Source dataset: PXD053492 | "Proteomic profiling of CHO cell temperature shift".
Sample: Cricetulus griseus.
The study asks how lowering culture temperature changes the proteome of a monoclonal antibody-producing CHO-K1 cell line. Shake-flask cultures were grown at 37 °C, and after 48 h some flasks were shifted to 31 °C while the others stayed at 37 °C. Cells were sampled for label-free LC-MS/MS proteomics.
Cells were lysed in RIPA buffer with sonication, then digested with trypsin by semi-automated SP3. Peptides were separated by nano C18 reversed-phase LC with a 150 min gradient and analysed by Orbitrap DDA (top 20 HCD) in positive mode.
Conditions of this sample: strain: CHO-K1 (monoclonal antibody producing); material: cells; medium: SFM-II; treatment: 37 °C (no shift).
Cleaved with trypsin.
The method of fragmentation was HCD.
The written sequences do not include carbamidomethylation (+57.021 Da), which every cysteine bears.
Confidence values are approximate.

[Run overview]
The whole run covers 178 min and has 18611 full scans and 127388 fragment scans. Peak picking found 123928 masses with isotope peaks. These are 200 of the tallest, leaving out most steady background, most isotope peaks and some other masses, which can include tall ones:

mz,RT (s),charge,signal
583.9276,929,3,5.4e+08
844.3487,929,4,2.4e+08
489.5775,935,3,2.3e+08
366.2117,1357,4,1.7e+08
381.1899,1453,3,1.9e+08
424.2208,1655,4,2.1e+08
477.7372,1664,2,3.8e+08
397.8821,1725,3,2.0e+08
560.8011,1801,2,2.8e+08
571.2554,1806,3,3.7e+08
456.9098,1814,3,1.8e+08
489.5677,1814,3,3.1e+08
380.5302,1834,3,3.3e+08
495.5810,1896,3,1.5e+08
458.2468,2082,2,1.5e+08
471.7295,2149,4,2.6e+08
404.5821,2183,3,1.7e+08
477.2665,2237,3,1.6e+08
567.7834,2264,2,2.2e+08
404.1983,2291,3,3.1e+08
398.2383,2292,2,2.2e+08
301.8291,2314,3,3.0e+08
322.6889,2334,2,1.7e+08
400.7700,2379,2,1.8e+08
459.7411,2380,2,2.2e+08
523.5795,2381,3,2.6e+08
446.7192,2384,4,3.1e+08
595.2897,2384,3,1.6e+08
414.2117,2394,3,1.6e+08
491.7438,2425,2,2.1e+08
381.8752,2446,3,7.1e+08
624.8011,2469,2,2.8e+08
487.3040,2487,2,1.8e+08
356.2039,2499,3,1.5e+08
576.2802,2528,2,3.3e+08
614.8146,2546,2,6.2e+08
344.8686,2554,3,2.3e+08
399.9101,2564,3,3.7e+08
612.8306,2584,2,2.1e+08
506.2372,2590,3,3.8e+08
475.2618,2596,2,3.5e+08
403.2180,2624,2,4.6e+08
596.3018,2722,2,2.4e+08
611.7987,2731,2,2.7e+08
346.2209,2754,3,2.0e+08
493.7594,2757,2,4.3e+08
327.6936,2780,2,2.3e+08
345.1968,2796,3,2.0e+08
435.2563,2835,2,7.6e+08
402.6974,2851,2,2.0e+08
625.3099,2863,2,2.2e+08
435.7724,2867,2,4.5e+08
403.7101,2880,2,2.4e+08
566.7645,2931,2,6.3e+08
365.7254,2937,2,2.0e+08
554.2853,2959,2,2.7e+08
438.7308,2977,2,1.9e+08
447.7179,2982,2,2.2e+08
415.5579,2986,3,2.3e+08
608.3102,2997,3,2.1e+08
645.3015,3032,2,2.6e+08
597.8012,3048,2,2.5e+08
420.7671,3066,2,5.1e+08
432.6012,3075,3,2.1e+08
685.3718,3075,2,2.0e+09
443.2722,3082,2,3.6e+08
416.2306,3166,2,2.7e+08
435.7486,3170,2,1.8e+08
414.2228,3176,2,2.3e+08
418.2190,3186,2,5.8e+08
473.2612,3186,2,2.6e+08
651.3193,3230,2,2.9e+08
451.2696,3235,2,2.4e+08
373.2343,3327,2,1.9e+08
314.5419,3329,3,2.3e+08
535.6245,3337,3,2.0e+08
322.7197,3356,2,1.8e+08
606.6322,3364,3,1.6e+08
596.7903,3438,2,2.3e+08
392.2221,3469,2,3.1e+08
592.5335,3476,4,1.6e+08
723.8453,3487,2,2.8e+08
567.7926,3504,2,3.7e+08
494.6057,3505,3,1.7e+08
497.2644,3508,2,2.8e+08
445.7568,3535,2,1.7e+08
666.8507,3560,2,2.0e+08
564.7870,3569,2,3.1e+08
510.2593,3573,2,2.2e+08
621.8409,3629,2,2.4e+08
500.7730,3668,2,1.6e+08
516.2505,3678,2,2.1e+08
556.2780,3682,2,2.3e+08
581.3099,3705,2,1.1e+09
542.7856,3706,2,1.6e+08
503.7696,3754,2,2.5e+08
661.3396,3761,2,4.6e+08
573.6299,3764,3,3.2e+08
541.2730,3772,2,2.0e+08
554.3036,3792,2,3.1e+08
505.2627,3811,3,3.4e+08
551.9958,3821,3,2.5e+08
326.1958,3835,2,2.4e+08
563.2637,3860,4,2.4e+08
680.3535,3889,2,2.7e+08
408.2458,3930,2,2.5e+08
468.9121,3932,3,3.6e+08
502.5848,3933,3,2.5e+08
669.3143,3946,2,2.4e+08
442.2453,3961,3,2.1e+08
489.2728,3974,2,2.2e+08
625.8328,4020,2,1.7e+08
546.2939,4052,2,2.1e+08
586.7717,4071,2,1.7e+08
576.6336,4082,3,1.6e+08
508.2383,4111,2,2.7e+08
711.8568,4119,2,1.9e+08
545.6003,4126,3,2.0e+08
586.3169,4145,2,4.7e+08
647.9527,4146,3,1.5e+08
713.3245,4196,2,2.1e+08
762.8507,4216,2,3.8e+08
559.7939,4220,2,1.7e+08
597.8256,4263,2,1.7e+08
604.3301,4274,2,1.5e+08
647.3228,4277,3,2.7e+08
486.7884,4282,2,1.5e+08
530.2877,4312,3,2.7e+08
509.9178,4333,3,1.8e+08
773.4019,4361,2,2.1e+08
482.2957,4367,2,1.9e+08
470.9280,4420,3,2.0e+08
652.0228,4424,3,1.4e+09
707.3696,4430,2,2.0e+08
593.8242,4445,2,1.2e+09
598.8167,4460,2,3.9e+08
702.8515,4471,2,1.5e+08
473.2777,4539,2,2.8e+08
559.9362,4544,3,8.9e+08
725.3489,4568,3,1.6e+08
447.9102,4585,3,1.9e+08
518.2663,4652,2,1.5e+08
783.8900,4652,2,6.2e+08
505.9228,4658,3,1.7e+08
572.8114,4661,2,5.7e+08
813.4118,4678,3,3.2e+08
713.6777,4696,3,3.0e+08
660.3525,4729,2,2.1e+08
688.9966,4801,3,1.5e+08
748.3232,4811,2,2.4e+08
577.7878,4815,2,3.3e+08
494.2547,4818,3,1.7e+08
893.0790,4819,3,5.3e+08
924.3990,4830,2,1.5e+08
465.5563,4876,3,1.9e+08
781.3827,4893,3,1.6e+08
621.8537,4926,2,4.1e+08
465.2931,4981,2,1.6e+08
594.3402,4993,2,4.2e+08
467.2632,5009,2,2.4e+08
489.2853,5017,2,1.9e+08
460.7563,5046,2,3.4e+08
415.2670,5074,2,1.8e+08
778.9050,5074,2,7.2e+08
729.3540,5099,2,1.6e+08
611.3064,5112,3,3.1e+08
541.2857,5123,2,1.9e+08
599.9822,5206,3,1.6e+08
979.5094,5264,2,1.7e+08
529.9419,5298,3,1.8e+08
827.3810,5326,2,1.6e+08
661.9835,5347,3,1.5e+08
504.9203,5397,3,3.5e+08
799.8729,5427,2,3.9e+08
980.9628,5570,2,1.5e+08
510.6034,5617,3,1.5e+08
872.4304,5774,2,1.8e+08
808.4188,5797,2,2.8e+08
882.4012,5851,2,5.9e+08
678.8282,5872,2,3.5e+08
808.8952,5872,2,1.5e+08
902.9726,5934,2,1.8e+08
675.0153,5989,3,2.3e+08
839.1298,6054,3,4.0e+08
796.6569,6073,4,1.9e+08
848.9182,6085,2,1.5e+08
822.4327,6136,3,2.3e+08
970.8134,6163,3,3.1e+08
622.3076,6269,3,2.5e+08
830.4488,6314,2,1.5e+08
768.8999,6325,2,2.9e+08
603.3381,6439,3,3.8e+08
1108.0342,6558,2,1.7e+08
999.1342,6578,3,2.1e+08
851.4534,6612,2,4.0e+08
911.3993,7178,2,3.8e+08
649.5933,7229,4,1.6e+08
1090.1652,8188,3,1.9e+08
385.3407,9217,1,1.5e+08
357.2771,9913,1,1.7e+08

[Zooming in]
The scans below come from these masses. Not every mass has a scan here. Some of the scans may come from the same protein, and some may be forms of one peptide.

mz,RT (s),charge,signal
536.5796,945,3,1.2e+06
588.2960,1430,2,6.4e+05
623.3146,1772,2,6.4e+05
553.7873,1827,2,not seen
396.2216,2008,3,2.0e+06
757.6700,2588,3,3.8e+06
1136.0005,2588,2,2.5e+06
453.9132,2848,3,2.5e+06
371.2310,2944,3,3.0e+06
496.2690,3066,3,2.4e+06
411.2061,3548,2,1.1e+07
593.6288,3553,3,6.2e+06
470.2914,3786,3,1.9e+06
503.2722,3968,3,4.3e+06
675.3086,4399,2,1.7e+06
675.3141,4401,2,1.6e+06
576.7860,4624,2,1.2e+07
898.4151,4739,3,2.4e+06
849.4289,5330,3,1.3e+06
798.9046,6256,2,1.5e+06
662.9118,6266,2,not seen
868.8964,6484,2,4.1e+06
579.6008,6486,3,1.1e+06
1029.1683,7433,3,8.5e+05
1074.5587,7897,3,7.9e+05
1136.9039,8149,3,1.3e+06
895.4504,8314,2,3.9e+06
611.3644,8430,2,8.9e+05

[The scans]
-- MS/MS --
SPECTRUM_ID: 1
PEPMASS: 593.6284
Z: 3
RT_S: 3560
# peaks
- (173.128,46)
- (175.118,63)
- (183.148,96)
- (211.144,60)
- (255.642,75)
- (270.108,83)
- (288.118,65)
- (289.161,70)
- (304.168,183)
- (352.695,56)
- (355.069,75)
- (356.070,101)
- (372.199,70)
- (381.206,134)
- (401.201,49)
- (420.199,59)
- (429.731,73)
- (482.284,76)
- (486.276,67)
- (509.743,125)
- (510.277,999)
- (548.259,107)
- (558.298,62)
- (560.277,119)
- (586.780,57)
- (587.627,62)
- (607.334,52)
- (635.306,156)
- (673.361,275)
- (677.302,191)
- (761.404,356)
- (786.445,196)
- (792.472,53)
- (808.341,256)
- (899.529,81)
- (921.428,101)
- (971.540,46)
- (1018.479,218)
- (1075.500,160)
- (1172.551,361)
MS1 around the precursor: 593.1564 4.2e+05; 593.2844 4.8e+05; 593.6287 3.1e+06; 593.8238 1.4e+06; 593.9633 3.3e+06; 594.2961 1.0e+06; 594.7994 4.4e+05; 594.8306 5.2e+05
Sequence: APAQLCEGCPLQGLHK, probability 0.60
From: TBC1 domain family member 1 (LOC100755731, A0A8C2LNG2), if the peptide is right
Interpreted peaks:
792.47  y7
587.63  p-H2O³⁺
Probably mixed in: GTELLLQQER (2+, m/z 593.82): y1 175.12, b3 288.12, b4 401.20, y4 560.28, y5 673.36, y6 786.45, y7 899.53

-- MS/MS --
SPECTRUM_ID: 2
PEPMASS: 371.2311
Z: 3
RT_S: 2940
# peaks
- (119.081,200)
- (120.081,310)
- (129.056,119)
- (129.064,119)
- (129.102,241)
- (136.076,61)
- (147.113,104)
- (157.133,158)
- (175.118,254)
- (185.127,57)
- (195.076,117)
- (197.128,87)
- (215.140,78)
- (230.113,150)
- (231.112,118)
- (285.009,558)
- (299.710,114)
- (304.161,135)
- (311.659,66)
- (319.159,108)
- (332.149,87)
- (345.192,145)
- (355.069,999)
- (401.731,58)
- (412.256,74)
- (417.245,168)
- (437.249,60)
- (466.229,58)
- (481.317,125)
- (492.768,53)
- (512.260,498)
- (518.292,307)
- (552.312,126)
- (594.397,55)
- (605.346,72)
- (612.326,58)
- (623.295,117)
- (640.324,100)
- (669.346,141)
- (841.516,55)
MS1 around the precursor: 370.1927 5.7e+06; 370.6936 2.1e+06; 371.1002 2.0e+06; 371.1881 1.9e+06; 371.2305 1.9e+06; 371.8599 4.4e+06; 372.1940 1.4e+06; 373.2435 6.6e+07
Sequence: AAKPLLTLER, probability 0.99
From: Ribosome quality control complex subunit NEMF (LOC100771080, A0A8C2MHG6)
Interpreted peaks:
175.12  y1
304.16  y2
417.25  y3
518.29  y4
841.52  y7
481.32  b5
594.40  b6
412.26  y7-H2O²⁺

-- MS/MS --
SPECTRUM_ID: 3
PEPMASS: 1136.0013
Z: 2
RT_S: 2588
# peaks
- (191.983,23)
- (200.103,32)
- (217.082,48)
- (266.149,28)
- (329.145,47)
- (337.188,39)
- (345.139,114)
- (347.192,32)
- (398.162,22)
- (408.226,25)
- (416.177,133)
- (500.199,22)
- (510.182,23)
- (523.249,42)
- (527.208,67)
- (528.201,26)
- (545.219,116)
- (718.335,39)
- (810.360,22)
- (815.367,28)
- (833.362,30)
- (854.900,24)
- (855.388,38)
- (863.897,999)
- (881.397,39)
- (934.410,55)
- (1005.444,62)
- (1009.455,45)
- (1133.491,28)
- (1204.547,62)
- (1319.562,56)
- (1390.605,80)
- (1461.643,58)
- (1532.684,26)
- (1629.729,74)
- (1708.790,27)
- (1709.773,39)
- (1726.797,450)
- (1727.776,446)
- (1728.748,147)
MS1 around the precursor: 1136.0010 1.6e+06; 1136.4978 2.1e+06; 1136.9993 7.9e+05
Sequence: SEQAEPPAAADAQATDQNEAEK, probability 0.99
From: Na(+)/H(+) exchange regulatory cofactor NHE-RF (Slc9a3r1, G3GTH2)
Interpreted peaks:
347.19  y3
718.34  y6
833.36  y7
934.41  y8
1005.44  y9
1204.55  y11
1319.56  y12
1390.61  y13
1461.64  y14
1532.68  y15
1629.73  y16
815.37  y16²⁺
1726.80  y17
863.90  y17²⁺
217.08  b2
345.14  b3
416.18  b4
545.22  b5
810.36  b8
881.40  b9
855.39  y17-NH3²⁺
398.16  b4-H2O
527.21  b5-H2O
200.10  internal-QA
266.15  internal-PPA
329.15  internal-EQA
337.19  internal-PPAA
408.23  internal-PPAAA
523.25  internal-PPAAAD

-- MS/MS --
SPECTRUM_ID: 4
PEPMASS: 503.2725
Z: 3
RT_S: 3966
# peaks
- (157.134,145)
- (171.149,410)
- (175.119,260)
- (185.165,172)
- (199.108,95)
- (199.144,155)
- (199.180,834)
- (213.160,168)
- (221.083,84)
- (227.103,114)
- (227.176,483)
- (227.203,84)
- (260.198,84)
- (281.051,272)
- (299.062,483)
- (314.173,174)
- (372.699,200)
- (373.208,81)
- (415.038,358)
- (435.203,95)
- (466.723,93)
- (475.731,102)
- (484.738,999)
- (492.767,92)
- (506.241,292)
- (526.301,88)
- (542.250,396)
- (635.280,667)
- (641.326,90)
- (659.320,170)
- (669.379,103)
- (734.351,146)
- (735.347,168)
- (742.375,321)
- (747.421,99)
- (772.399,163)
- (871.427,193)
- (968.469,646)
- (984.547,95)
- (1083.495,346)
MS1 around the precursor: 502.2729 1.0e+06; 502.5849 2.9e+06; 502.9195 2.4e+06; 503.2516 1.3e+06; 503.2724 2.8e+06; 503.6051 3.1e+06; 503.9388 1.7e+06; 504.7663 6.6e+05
Sequence: LLVVDPETDEHLK, probability 0.99
From: Na(+)/H(+) exchange regulatory cofactor NHE-RF (Slc9a3r1, G3GTH2)
Interpreted peaks:
260.20  y2
526.30  y4
641.33  y5
742.38  y6
871.43  y7
968.47  y8
484.74  y8²⁺
1083.50  y9
542.25  y9²⁺
227.18  b2
475.73  y8-H2O²⁺
199.18  a2
171.15  internal-VV-CO
185.17  internal-LV-CO
199.11  internal-PE-CO
199.14  internal-VV
213.16  internal-LV
227.10  internal-PE
314.17  internal-VVD

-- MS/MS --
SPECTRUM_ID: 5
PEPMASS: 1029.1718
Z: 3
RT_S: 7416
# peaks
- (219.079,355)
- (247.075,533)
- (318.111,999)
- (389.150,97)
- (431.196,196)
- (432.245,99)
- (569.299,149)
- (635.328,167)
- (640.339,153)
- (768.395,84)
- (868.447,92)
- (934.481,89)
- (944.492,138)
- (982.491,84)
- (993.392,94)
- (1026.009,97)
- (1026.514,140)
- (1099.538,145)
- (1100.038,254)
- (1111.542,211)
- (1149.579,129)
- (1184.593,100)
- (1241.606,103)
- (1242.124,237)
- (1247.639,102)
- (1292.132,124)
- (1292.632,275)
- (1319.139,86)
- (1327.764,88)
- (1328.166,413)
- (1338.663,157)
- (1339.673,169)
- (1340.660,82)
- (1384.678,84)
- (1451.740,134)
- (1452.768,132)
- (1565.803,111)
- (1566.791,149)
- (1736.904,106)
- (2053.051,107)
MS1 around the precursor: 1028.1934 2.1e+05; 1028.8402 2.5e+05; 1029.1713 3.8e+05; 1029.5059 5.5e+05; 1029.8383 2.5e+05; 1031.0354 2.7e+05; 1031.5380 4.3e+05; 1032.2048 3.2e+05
Sequence: none found

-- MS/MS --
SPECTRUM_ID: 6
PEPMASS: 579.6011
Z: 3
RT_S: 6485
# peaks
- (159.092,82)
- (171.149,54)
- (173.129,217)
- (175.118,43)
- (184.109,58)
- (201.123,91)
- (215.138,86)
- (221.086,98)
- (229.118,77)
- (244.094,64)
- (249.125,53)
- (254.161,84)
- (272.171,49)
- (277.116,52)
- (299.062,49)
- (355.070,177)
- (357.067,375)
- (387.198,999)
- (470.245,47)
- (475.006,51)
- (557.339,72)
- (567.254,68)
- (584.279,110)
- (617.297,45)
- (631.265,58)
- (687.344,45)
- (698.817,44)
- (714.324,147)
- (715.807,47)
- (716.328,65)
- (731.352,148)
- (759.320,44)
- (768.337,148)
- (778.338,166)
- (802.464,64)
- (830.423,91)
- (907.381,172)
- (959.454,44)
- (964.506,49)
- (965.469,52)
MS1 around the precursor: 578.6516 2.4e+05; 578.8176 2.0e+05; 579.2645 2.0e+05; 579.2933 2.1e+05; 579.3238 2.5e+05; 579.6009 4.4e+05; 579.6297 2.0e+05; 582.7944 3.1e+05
Sequence: NPPGFAFVEFEDPRD, probability 0.90
From: Serine/arginine-rich splicing factor 3 (Srsf3, A0A8C2M7D2)
Interpreted peaks:
387.20  y3
631.27  y5
778.34  y6
907.38  y7
584.28  b6
731.35  b7
830.42  b8
959.45  b9
567.25  b6-NH3
714.32  b7-NH3
184.11  a2
201.12  internal-VE-CO
229.12  internal-VE
249.13  internal-EF-CO
254.16  internal-PR
277.12  internal-EF

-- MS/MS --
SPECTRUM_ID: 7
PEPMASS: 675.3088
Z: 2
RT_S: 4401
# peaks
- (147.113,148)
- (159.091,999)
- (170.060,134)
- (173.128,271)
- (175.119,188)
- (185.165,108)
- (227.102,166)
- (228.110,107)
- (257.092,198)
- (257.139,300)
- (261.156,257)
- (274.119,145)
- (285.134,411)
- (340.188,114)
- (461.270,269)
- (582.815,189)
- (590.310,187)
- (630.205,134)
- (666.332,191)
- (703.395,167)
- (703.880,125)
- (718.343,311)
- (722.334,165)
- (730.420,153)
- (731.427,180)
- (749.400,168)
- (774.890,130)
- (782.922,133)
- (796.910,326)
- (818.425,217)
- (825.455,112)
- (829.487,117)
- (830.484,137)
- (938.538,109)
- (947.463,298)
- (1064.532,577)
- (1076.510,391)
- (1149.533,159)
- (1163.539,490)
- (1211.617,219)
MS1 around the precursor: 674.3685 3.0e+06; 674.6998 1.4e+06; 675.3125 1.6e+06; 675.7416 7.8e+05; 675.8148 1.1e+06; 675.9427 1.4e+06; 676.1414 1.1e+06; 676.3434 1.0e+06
Sequence: WSEEDLESINK, probability 0.90
From: Mevalonate kinase (H671_4g13275, A0A061I7F9)
Interpreted peaks:
147.11  y1
261.16  y2
461.27  y4
590.31  y5
703.40  y6
818.43  y7
947.46  y8
1076.51  y9
1163.54  y10
274.12  b2
159.09  W immonium

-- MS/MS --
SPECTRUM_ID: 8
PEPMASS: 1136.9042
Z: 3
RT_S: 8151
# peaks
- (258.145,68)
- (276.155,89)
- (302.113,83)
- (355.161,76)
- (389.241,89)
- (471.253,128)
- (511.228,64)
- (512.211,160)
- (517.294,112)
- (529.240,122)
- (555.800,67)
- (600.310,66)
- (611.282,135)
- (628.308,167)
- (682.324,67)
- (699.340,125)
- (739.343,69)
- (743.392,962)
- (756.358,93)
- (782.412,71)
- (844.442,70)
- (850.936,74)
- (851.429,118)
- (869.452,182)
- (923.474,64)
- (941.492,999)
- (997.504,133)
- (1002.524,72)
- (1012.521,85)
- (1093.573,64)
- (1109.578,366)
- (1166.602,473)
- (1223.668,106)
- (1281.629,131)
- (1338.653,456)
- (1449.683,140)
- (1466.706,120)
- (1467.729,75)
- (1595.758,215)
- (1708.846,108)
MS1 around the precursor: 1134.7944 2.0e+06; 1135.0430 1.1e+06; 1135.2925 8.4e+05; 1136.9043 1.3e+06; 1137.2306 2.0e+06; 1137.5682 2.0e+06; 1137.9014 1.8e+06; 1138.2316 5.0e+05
Sequence: QVWDVAGLQLLDTNFLEQGDGPAPTPEQLEK, probability 0.99
From: Mevalonate kinase (H671_4g13275, A0A061I7F9)
Interpreted peaks:
276.16  y2
389.24  y3
517.29  y4
743.39  y6
844.44  y7
941.49  y8
471.25  y8²⁺
1012.52  y9
1109.58  y10
1166.60  y11
1281.63  y12
1338.65  y13
1466.71  y14
1595.76  y15
1708.85  y16
529.24  b4
628.31  b5
699.34  b6
756.36  b7
869.45  b8
997.50  b9
1223.67  b11
258.15  y2-H2O
923.47  y8-H2O
1449.68  y14-NH3
511.23  b4-H2O
512.21  b4-NH3
611.28  b5-NH3
682.32  b6-NH3
739.34  b7-NH3
851.43  b8-H2O
1093.57  b10-NH3
600.31  a5
302.11  internal-WD
355.16  internal-PEQ

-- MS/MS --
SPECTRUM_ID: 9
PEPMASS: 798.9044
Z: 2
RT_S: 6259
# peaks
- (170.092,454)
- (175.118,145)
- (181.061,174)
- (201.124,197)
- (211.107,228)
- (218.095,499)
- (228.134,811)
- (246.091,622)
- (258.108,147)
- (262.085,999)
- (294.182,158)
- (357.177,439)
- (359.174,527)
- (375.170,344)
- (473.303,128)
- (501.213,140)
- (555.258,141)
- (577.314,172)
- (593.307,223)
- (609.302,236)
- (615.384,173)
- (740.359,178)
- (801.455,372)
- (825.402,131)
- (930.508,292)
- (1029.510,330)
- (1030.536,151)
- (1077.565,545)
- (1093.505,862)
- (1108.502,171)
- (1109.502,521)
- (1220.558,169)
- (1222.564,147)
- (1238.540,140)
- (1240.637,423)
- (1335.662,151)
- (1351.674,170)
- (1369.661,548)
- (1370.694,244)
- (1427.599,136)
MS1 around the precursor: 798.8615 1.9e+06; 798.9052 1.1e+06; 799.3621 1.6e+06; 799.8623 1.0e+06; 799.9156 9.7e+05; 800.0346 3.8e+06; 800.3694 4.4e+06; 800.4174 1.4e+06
Sequence: VQEYFEWAAQVVK, probability 0.99
From: Guanosine-3',5'-bis(diphosphate) 3'-pyrophosphohydrolase MESH1 (Hddc3, G3IG19)
Interpreted peaks:
473.30  y4
615.38  y6
801.46  y7
930.51  y8
1077.57  y9
1240.64  y10
1369.66  y11
228.13  b2
357.18  b3
1351.67  y11-H2O
740.36  y12-H2O²⁺
211.11  b2-NH3

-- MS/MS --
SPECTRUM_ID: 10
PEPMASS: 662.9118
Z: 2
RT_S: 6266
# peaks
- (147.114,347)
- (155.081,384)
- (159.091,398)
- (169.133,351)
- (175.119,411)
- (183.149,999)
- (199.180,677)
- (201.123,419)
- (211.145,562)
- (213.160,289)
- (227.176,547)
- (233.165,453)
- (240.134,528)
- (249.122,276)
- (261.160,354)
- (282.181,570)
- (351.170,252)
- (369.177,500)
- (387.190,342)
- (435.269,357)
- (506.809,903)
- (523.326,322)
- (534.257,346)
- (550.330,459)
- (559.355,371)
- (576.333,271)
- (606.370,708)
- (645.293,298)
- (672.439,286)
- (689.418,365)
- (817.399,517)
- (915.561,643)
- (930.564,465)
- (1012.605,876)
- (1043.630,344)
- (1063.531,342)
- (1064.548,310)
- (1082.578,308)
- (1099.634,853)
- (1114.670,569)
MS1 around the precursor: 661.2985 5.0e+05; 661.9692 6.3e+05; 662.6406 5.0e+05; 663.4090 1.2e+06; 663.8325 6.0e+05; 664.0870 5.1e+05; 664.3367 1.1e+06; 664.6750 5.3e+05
Sequence: LPALQILLTNTK, probability 0.99
From: Mevalonate kinase (H671_4g13275, A0A061I7F9)
Interpreted peaks:
147.11  y1
576.33  y5
689.42  y6
930.56  y8
1043.63  y9
1114.67  y10
606.37  y11²⁺
211.15  b2
282.18  b3
523.33  b5
183.15  a2

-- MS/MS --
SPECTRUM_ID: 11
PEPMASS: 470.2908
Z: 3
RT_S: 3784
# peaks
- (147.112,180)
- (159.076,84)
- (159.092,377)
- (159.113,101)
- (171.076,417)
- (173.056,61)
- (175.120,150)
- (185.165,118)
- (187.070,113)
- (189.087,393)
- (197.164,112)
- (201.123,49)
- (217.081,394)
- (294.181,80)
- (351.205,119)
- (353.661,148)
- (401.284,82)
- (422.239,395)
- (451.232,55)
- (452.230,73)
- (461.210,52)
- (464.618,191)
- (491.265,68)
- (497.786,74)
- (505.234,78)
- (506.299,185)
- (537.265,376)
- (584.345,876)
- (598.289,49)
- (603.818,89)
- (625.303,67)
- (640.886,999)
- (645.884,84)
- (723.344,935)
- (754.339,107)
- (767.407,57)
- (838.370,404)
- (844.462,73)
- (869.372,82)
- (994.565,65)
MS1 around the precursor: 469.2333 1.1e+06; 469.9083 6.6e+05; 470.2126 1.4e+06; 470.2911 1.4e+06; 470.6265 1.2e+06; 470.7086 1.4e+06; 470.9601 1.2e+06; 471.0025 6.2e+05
Sequence: KLGVPIREDLLR, probability 0.85
From: Na(+)/H(+) exchange regulatory cofactor NHE-RF (Slc9a3r1, G3GTH2)
Interpreted peaks:
175.12  y1
401.28  y3
506.30  y8²⁺
584.35  y10²⁺
640.89  y11²⁺
994.57  y8-NH3
497.79  y8-NH3²⁺
464.62  p-NH3³⁺
Probably mixed in: TDWDAGFK (2+, m/z 470.21): y1 147.11, b2 217.08, y2 294.18, y4 422.24, y5 537.27, y6 723.34, y7 838.37

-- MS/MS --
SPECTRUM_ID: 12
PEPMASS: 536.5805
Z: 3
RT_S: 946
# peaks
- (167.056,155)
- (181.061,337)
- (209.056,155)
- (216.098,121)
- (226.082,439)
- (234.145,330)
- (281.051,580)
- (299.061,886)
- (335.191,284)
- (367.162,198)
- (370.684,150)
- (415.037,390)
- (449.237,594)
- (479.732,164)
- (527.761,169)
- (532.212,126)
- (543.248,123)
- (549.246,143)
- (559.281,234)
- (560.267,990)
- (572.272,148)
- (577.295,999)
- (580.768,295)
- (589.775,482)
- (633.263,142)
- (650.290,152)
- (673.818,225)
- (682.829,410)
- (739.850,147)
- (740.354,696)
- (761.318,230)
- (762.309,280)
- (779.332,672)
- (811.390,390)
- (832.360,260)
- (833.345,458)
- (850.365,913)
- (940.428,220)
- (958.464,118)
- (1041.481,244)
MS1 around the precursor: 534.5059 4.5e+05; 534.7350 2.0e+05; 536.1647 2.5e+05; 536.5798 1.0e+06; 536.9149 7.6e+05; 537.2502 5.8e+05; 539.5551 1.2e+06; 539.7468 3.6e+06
Sequence: ENSVHTEAYQNTSK, probability 0.99
From: Ribosome quality control complex subunit NEMF (LOC100771080, A0A8C2MHG6)
Interpreted peaks:
234.15  y2
335.19  y3
449.24  y4
577.30  y5
740.35  y6
370.68  y6²⁺
811.39  y7
940.43  y8
1041.48  y9
589.78  y10²⁺
682.83  y12²⁺
739.85  y13²⁺
559.28  y5-H2O
560.27  y5-NH3
580.77  y10-H2O²⁺
673.82  y12-H2O²⁺
226.08  b2-H2O
549.25  b5-H2O
650.29  b6-H2O
779.33  b7-H2O
850.37  b8-H2O
216.10  a2

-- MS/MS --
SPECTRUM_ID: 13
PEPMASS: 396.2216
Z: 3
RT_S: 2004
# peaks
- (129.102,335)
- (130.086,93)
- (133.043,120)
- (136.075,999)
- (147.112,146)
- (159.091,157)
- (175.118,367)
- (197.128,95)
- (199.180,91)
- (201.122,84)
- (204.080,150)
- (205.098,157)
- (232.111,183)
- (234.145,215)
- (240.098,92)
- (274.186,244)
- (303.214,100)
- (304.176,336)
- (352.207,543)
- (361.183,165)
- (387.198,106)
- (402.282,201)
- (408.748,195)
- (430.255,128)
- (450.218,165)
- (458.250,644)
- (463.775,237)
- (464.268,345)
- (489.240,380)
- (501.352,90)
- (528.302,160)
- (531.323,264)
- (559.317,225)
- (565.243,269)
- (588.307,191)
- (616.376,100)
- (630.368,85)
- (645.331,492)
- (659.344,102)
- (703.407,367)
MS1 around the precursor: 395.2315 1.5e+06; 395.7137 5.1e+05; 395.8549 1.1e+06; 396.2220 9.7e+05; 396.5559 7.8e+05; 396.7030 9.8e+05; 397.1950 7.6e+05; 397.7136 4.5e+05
Sequence: GGQQISDVVKR, probability 0.99
From: Ribosome quality control complex subunit NEMF (LOC100771080, A0A8C2MHG6)
Interpreted peaks:
175.12  y1
303.21  y2
402.28  y3
501.35  y4
616.38  y5
703.41  y6
352.21  y6²⁺
408.75  y7²⁺
463.78  y8-H2O²⁺
464.27  y8-NH3²⁺
528.30  y9-NH3²⁺
Probably mixed in: FGVQADR (2+, m/z 396.70): b2 205.10, y3 361.18, y4 489.24, y5 588.31, y6 645.33

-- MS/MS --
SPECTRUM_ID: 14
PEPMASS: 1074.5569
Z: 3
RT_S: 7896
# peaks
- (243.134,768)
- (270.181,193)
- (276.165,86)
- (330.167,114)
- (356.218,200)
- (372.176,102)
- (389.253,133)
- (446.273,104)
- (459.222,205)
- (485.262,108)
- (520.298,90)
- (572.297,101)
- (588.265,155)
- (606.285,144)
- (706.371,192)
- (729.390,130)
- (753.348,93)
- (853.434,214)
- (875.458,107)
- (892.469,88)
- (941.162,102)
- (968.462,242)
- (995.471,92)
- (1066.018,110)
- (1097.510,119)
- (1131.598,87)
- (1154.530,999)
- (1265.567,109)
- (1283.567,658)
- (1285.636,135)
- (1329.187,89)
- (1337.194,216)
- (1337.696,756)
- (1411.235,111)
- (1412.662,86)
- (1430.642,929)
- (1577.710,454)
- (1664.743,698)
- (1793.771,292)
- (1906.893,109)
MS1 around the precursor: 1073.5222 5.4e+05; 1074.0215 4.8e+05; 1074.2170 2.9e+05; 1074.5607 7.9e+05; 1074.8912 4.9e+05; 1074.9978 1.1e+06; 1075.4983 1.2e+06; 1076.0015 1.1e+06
Sequence: LGVMFPSLDTLVLANN[+0.9840]HLNAIEEPADSLAR, probability 0.25; alternatively LGVMFPSLDTLVLAN[+0.9840]NHLNAIEEPADSLAR, probability 0.25; alternatively LGVMFPSLDTLVLANNHLNAIEEPADSLAR as its M+1 isotope, probability 0.05
From: Tubulin-specific chaperone cofactor E-like protein (Tbcel, A0A8C2LAU6), if the peptide is right
Interpreted peaks for the leading candidate:
446.27  y4
729.39  y7
1285.64  y12
1131.60  y21²⁺
1337.70  y25²⁺
1411.24  y26²⁺
270.18  b3
1329.19  y25-NH3²⁺

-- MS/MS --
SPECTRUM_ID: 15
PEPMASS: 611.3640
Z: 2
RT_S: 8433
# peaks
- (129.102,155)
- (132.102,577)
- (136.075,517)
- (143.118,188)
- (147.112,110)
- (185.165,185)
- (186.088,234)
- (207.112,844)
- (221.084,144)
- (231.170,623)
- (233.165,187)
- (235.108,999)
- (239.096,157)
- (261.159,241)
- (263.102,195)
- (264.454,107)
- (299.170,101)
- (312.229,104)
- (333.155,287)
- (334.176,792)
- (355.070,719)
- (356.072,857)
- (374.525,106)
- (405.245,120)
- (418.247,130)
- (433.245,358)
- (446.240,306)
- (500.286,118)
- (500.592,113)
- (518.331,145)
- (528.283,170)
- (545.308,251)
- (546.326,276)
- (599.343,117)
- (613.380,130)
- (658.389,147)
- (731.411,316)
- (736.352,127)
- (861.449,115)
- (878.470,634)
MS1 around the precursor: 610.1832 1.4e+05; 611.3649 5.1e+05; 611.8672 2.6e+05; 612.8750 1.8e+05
Sequence: AYVVLGQFLVL, probability 0.99
From: Barrier-to-autointegration factor (Banf1, G3I2F5)
Interpreted peaks:
132.10  y1
231.17  y2
235.11  b2
334.18  b3
433.25  b4
546.33  b5
731.41  b7
878.47  b8
861.45  b8-NH3
207.11  a2
518.33  a5
186.09  internal-GQ
233.17  internal-FL-CO
261.16  internal-FL
299.17  internal-LGQ
312.23  internal-VVL
333.16  internal-GQF
446.24  internal-LGQF
136.08  Y immonium

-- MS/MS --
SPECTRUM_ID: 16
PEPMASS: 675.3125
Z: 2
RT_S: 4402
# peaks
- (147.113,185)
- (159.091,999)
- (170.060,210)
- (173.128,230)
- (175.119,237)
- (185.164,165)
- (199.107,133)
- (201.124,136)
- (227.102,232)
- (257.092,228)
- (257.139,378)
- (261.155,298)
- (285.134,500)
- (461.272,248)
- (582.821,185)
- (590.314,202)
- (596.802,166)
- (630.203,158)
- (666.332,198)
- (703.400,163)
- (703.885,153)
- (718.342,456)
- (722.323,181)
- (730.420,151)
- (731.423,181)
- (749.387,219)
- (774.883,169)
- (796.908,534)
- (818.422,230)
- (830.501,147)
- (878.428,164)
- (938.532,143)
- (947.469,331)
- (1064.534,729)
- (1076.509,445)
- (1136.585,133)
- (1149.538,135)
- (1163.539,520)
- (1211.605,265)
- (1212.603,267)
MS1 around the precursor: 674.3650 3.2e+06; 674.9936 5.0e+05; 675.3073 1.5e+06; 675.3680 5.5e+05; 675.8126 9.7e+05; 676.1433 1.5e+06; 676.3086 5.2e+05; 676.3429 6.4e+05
The same precursor as scan 7 and at about the same time. Shared peaks include scan 7's y2, y4, y5, y6, y7, y8, y9 and y10.
Sequence: WSEEDLESINK, probability 0.99
From: Mevalonate kinase (H671_4g13275, A0A061I7F9)
Interpreted peaks:
147.11  y1
261.16  y2
461.27  y4
590.31  y5
703.40  y6
818.42  y7
947.47  y8
1076.51  y9
1163.54  y10
159.09  W immonium

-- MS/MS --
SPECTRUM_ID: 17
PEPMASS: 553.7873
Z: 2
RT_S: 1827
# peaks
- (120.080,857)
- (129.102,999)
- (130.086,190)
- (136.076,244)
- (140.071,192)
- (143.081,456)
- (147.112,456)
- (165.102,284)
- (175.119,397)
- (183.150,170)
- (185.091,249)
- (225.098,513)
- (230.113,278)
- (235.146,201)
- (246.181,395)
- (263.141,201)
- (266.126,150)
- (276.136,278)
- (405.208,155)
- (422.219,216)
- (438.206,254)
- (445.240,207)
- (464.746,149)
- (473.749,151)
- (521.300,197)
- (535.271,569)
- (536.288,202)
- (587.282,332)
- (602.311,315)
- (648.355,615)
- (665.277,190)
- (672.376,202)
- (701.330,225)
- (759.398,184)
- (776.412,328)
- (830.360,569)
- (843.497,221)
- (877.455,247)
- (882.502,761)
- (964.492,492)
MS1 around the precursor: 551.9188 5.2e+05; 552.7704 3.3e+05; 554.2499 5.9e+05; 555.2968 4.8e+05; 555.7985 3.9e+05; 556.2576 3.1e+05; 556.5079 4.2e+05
Sequence: AASTQISSDVK, probability 0.99
From: Treacle protein isoform X2 (Tcof1, A0A9J7GTW8)
Interpreted peaks:
147.11  y1
246.18  y2
535.27  y5
648.36  y6
776.41  y7
877.46  y8
964.49  y9
143.08  b2
230.11  b3
129.10  y1-H2O
130.09  y1-NH3
473.75  y9-H2O²⁺

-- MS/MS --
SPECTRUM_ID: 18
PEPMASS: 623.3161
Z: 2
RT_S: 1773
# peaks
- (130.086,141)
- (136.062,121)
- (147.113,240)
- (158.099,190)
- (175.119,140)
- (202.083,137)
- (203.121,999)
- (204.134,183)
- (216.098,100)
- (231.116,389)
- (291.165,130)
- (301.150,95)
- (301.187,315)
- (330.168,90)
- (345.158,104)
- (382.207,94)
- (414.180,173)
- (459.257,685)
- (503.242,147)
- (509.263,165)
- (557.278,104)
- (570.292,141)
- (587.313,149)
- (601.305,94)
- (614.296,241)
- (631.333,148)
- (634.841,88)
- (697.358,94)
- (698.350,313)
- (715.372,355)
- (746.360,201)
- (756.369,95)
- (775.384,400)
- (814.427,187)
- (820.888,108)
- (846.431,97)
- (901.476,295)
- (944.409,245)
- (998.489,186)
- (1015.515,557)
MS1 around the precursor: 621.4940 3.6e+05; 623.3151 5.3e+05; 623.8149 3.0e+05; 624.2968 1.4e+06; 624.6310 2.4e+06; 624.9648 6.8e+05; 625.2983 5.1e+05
Sequence: MVNSVQQPASGK, probability 0.99
From: Treacle protein isoform X2 (Tcof1, A0A9J7GTW8)
Interpreted peaks:
147.11  y1
204.13  y2
291.17  y3
459.26  y5
587.31  y6
715.37  y7
901.48  y9
1015.52  y10
231.12  b2
345.16  b3
130.09  y1-NH3
570.29  y6-NH3
697.36  y7-H2O
698.35  y7-NH3
998.49  y10-NH3
414.18  b4-H2O
203.12  a2
202.08  internal-NS
216.10  internal-ASG
301.15  internal-VNS

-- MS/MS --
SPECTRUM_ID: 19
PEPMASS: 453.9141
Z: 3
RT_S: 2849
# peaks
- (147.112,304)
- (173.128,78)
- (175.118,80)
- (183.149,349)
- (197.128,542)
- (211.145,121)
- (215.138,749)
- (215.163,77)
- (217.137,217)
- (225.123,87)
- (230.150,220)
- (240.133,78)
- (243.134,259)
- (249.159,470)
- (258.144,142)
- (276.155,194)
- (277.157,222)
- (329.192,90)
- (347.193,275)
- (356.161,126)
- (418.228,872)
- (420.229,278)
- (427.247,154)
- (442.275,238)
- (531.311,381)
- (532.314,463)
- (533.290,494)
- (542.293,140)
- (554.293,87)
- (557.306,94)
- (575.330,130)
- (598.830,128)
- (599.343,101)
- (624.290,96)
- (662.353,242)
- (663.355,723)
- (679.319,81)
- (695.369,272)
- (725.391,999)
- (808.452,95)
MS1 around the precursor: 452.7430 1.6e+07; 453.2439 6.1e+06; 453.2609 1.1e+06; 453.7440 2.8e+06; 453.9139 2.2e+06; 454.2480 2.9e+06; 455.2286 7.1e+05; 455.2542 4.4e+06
Sequence: YLETKPADLGPR, probability 0.99
From: tRNA-dihydrouridine(47) synthase [NAD(P)(+)] (Dus3l, A0A9J7FZ33)
Interpreted peaks:
175.12  y1
329.19  y3
442.28  y4
557.31  y5
725.39  y7
427.25  y8²⁺
542.29  y10²⁺
598.83  y11²⁺
277.16  b2
533.29  y10-H2O²⁺
249.16  a2
Probably mixed in: EIMIAAEK (2+, m/z 452.74): y1 147.11, b2 243.13, y2 276.16, y3 347.19, y4 418.23, y5 531.31, y6 662.35

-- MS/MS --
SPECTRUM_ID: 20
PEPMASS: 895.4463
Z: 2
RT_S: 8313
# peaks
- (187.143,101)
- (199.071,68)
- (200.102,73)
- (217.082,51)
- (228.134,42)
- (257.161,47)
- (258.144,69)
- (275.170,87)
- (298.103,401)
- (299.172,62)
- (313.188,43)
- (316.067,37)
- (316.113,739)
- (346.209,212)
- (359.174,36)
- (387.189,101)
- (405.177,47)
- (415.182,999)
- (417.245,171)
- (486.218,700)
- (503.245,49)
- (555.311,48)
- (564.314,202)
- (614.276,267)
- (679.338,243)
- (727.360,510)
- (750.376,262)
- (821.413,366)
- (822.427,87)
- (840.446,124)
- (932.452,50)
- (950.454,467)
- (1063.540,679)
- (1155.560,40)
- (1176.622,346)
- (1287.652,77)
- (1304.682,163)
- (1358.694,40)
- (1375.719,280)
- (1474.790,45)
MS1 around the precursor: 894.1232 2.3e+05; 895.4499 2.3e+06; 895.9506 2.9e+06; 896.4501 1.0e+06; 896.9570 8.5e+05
Sequence: [+42.0106]-GSEVAQLLEAADFAAQK, probability 0.99
From: Guanosine-3',5'-bis(diphosphate) 3'-pyrophosphohydrolase MESH1 (Hddc3, G3IG19)
Interpreted peaks:
275.17  y2
346.21  y3
417.25  y4
564.31  y5
679.34  y6
750.38  y7
821.41  y8
950.45  y9
1063.54  y10
1176.62  y11
1304.68  y12
1375.72  y13
1474.79  y14
316.11  b3
415.18  b4
486.22  b5
614.28  b6
727.36  b7
840.45  b8
257.16  y2-H2O
258.14  y2-NH3
932.45  y9-H2O
1287.65  y12-NH3
1358.69  y13-NH3
298.10  b3-H2O
822.43  b8-H2O
387.19  a4
199.07  internal-SE-H2O
200.10  internal-AQ
217.08  internal-SE
299.17  internal-VAQ
313.19  internal-AQL
405.18  internal-AADF

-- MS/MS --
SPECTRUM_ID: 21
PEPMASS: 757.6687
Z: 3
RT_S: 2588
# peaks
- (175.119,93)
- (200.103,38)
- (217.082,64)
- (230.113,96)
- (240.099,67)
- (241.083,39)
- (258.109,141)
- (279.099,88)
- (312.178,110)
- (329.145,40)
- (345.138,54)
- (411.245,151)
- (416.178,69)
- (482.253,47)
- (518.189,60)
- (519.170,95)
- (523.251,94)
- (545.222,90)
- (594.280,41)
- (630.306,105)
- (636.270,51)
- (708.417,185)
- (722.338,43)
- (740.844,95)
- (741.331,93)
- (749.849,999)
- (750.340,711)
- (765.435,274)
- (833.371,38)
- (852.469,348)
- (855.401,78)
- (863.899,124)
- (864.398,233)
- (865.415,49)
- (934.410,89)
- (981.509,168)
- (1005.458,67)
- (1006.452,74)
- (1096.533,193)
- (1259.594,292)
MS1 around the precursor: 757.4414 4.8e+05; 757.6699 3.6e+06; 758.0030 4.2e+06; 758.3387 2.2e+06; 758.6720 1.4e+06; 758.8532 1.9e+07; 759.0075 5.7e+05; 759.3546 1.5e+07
The same neutral mass as scan 3, at another charge and at about the same time. The peaks in common include scan 3's b2, b3, b4, b5, y7, y8, y9 and y17²⁺.
Sequence: SEQAEPPAAADAQATDQNEAEK, probability 0.90
From: Na(+)/H(+) exchange regulatory cofactor NHE-RF (Slc9a3r1, G3GTH2)
Interpreted peaks:
833.37  y7
934.41  y8
1005.46  y9
863.90  y17²⁺
217.08  b2
345.14  b3
416.18  b4
545.22  b5
864.40  y17²⁺ iso1

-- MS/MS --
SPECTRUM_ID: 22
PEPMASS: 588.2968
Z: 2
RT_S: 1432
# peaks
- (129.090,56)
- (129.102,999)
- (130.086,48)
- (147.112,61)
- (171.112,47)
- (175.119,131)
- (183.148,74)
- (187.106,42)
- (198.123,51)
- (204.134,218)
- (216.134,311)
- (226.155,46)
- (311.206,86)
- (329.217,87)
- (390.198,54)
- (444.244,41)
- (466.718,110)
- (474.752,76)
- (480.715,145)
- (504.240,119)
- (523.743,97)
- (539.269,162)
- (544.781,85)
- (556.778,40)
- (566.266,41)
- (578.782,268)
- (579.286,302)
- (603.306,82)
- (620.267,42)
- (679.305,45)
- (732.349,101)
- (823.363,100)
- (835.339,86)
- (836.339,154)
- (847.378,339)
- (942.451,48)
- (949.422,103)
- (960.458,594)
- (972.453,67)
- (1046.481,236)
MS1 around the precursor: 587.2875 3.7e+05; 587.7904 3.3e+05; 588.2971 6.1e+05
Sequence: SKLDEVNADGK, probability 0.99
From: Treacle protein isoform X2 (Tcof1, A0A9J7GTW8)
Interpreted peaks:
147.11  y1
204.13  y2
390.20  y4
504.24  y5
603.31  y6
732.35  y7
847.38  y8
960.46  y9
544.78  y10²⁺
216.13  b2
329.22  b3
444.24  b4
972.45  b9
129.10  y1-H2O
130.09  y1-NH3
187.11  y2-NH3
942.45  y9-H2O
198.12  b2-H2O
311.21  b3-H2O

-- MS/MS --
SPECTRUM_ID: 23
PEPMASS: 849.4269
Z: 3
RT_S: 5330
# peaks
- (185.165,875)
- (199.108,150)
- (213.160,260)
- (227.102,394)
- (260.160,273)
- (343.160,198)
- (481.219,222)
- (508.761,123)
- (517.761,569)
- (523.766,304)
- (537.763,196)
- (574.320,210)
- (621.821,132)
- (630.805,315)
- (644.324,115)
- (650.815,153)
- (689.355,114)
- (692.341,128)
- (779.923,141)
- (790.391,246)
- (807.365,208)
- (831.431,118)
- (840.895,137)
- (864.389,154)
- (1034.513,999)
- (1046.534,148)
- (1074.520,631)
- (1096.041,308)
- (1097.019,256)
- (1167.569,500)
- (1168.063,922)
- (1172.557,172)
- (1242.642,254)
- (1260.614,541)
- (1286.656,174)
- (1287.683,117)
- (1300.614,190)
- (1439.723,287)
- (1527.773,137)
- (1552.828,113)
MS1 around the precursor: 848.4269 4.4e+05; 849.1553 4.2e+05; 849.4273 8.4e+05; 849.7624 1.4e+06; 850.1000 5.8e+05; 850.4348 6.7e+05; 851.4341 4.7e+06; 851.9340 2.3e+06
Sequence: VIPSQEHLDGPLPEPFTN[+0.9840]GEIQK, probability 0.90
From: Na(+)/H(+) exchange regulatory cofactor NHE-RF (Slc9a3r1, G3GTH2)
Interpreted peaks:
574.32  y5
689.36  y6
790.39  y7
1034.51  y9
517.76  y9²⁺
1260.61  y11
630.81  y11²⁺
1527.77  y14
1167.57  y21²⁺
213.16  b2
1286.66  b12
508.76  y9-H2O²⁺
185.17  a2
199.11  internal-PE-CO
227.10  internal-PE
692.34  internal-PSQEHL
1168.06  y21²⁺ iso1

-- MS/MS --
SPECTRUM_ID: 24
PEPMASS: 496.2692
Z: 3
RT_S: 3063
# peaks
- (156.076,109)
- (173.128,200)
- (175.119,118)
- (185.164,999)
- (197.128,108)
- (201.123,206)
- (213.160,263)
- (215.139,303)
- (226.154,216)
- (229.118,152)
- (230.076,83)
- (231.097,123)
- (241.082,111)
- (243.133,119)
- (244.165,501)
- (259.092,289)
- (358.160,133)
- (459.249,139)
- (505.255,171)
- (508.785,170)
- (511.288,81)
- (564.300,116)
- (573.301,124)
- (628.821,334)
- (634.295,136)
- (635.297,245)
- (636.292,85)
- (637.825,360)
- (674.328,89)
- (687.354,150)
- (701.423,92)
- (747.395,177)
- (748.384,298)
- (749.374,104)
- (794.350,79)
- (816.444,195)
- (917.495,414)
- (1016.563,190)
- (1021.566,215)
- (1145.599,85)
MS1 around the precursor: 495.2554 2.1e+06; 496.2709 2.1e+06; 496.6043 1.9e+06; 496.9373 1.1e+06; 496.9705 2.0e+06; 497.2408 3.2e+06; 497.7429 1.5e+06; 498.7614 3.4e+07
Sequence: LVEEVTDDKTLPK, probability 0.99
From: Guanosine-3',5'-bis(diphosphate) 3'-pyrophosphohydrolase MESH1 (Hddc3, G3IG19)
Interpreted peaks:
244.17  y2
701.42  y6
816.44  y7
917.50  y8
459.25  y8²⁺
1016.56  y9
508.79  y9²⁺
1145.60  y10
573.30  y10²⁺
637.83  y11²⁺
687.35  y12²⁺
213.16  b2
226.15  y2-H2O
564.30  y10-H2O²⁺
628.82  y11-H2O²⁺
185.16  a2
173.13  internal-VT-CO
197.13  internal-TL-H2O
201.12  internal-VT
215.14  internal-TL
229.12  internal-VE
231.10  internal-EE-CO
241.08  internal-EE-H2O
259.09  internal-EE
358.16  internal-VEE

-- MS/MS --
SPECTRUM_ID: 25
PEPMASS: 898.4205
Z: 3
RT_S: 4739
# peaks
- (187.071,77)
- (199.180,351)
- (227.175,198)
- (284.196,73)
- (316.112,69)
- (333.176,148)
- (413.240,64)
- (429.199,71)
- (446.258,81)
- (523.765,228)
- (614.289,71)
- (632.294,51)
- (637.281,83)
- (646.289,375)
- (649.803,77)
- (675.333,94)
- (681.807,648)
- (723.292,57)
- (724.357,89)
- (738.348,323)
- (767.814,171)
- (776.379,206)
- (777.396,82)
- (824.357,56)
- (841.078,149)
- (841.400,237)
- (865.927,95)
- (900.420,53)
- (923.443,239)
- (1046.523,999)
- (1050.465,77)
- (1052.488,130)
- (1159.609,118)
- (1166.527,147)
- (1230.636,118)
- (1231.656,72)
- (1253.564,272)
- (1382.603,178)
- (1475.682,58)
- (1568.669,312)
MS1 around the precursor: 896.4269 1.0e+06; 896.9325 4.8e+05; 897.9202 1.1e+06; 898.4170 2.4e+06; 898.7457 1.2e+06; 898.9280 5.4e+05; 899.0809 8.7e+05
Sequence: no confident match

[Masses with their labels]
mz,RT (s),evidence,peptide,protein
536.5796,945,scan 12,ENSVHTEAYQNTSK,Ribosome quality control complex subunit NEMF (A0A8C2MHG6)
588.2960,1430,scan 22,SKLDEVNADGK,Tcof1
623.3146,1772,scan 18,MVNSVQQPASGK,Tcof1
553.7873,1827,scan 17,AASTQISSDVK,Tcof1
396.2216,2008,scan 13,GGQQISDVVKR,Ribosome quality control complex subunit NEMF (A0A8C2MHG6)
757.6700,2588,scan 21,SEQAEPPAAADAQATDQNEAEK,Slc9a3r1
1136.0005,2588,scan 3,SEQAEPPAAADAQATDQNEAEK,Slc9a3r1
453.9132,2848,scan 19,YLETKPADLGPR,Dus3l
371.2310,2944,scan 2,AAKPLLTLER,Ribosome quality control complex subunit NEMF (A0A8C2MHG6)
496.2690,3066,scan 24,LVEEVTDDKTLPK,Hddc3
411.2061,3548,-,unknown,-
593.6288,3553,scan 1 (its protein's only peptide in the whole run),APAQLCEGCPLQGLHK (uncertain),"TBC1 domain family member 1 (A0A8C2LNG2), if the peptide is right (rests on one peptide)"
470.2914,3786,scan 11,KLGVPIREDLLR,Slc9a3r1
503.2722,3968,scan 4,LLVVDPETDEHLK,Slc9a3r1
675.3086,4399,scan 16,WSEEDLESINK,Mevalonate kinase (A0A061I7F9)
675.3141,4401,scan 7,WSEEDLESINK,Mevalonate kinase (A0A061I7F9)
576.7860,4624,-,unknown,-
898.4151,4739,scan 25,unknown,-
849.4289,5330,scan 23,VIPSQEHLDGPLPEPFTN[+0.9840]GEIQK,Slc9a3r1
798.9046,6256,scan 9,VQEYFEWAAQVVK,Hddc3
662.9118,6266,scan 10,LPALQILLTNTK,Mevalonate kinase (A0A061I7F9)
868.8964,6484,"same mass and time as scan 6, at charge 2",NPPGFAFVEFEDPRD,Srsf3
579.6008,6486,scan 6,NPPGFAFVEFEDPRD,Srsf3
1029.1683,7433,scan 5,unknown,-
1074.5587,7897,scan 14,LGVMFPSLDTLVLANN[+0.9840]HLNAIEEPADSLAR (only a guess),"Tbcel, if the peptide is right"
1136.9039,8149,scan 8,QVWDVAGLQLLDTNFLEQGDGPAPTPEQLEK,Mevalonate kinase (A0A061I7F9)
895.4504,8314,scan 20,[+42.0106]-GSEVAQLLEAADFAAQK,Hddc3
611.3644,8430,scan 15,AYVVLGQFLVL,Banf1

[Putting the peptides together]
- Scans 2, 12 and 13: 3 peptides of Ribosome quality control complex subunit NEMF (LOC100771080, A0A8C2MHG6). These scans cover residues 160-169, 844-857 and 928-938 of its 1073 residues.
- Scans 3, 4, 11, 21 and 23: 4 peptides of Na(+)/H(+) exchange regulatory cofactor NHE-RF (Slc9a3r1, G3GTH2). These scans cover residues 88-112, 116-137 and 239-261 of its 354 residues.
- Scans 7, 8, 10 and 16: 3 peptides of Mevalonate kinase (H671_4g13275, A0A061I7F9). These scans cover residues 1068-1098, 1185-1195 and 1235-1246 of its 1403 residues.
- Scans 9, 20 and 24: 3 peptides of Guanosine-3',5'-bis(diphosphate) 3'-pyrophosphohydrolase MESH1 (Hddc3, G3IG19). These scans cover residues 2-18, 85-97 and 143-155 of its 179 residues.
- Scans 17, 18 and 22: 3 peptides of Treacle protein isoform X2 (Tcof1, A0A9J7GTW8). These scans cover residues 136-147, 963-973 and 1240-1250 of its 1348 residues.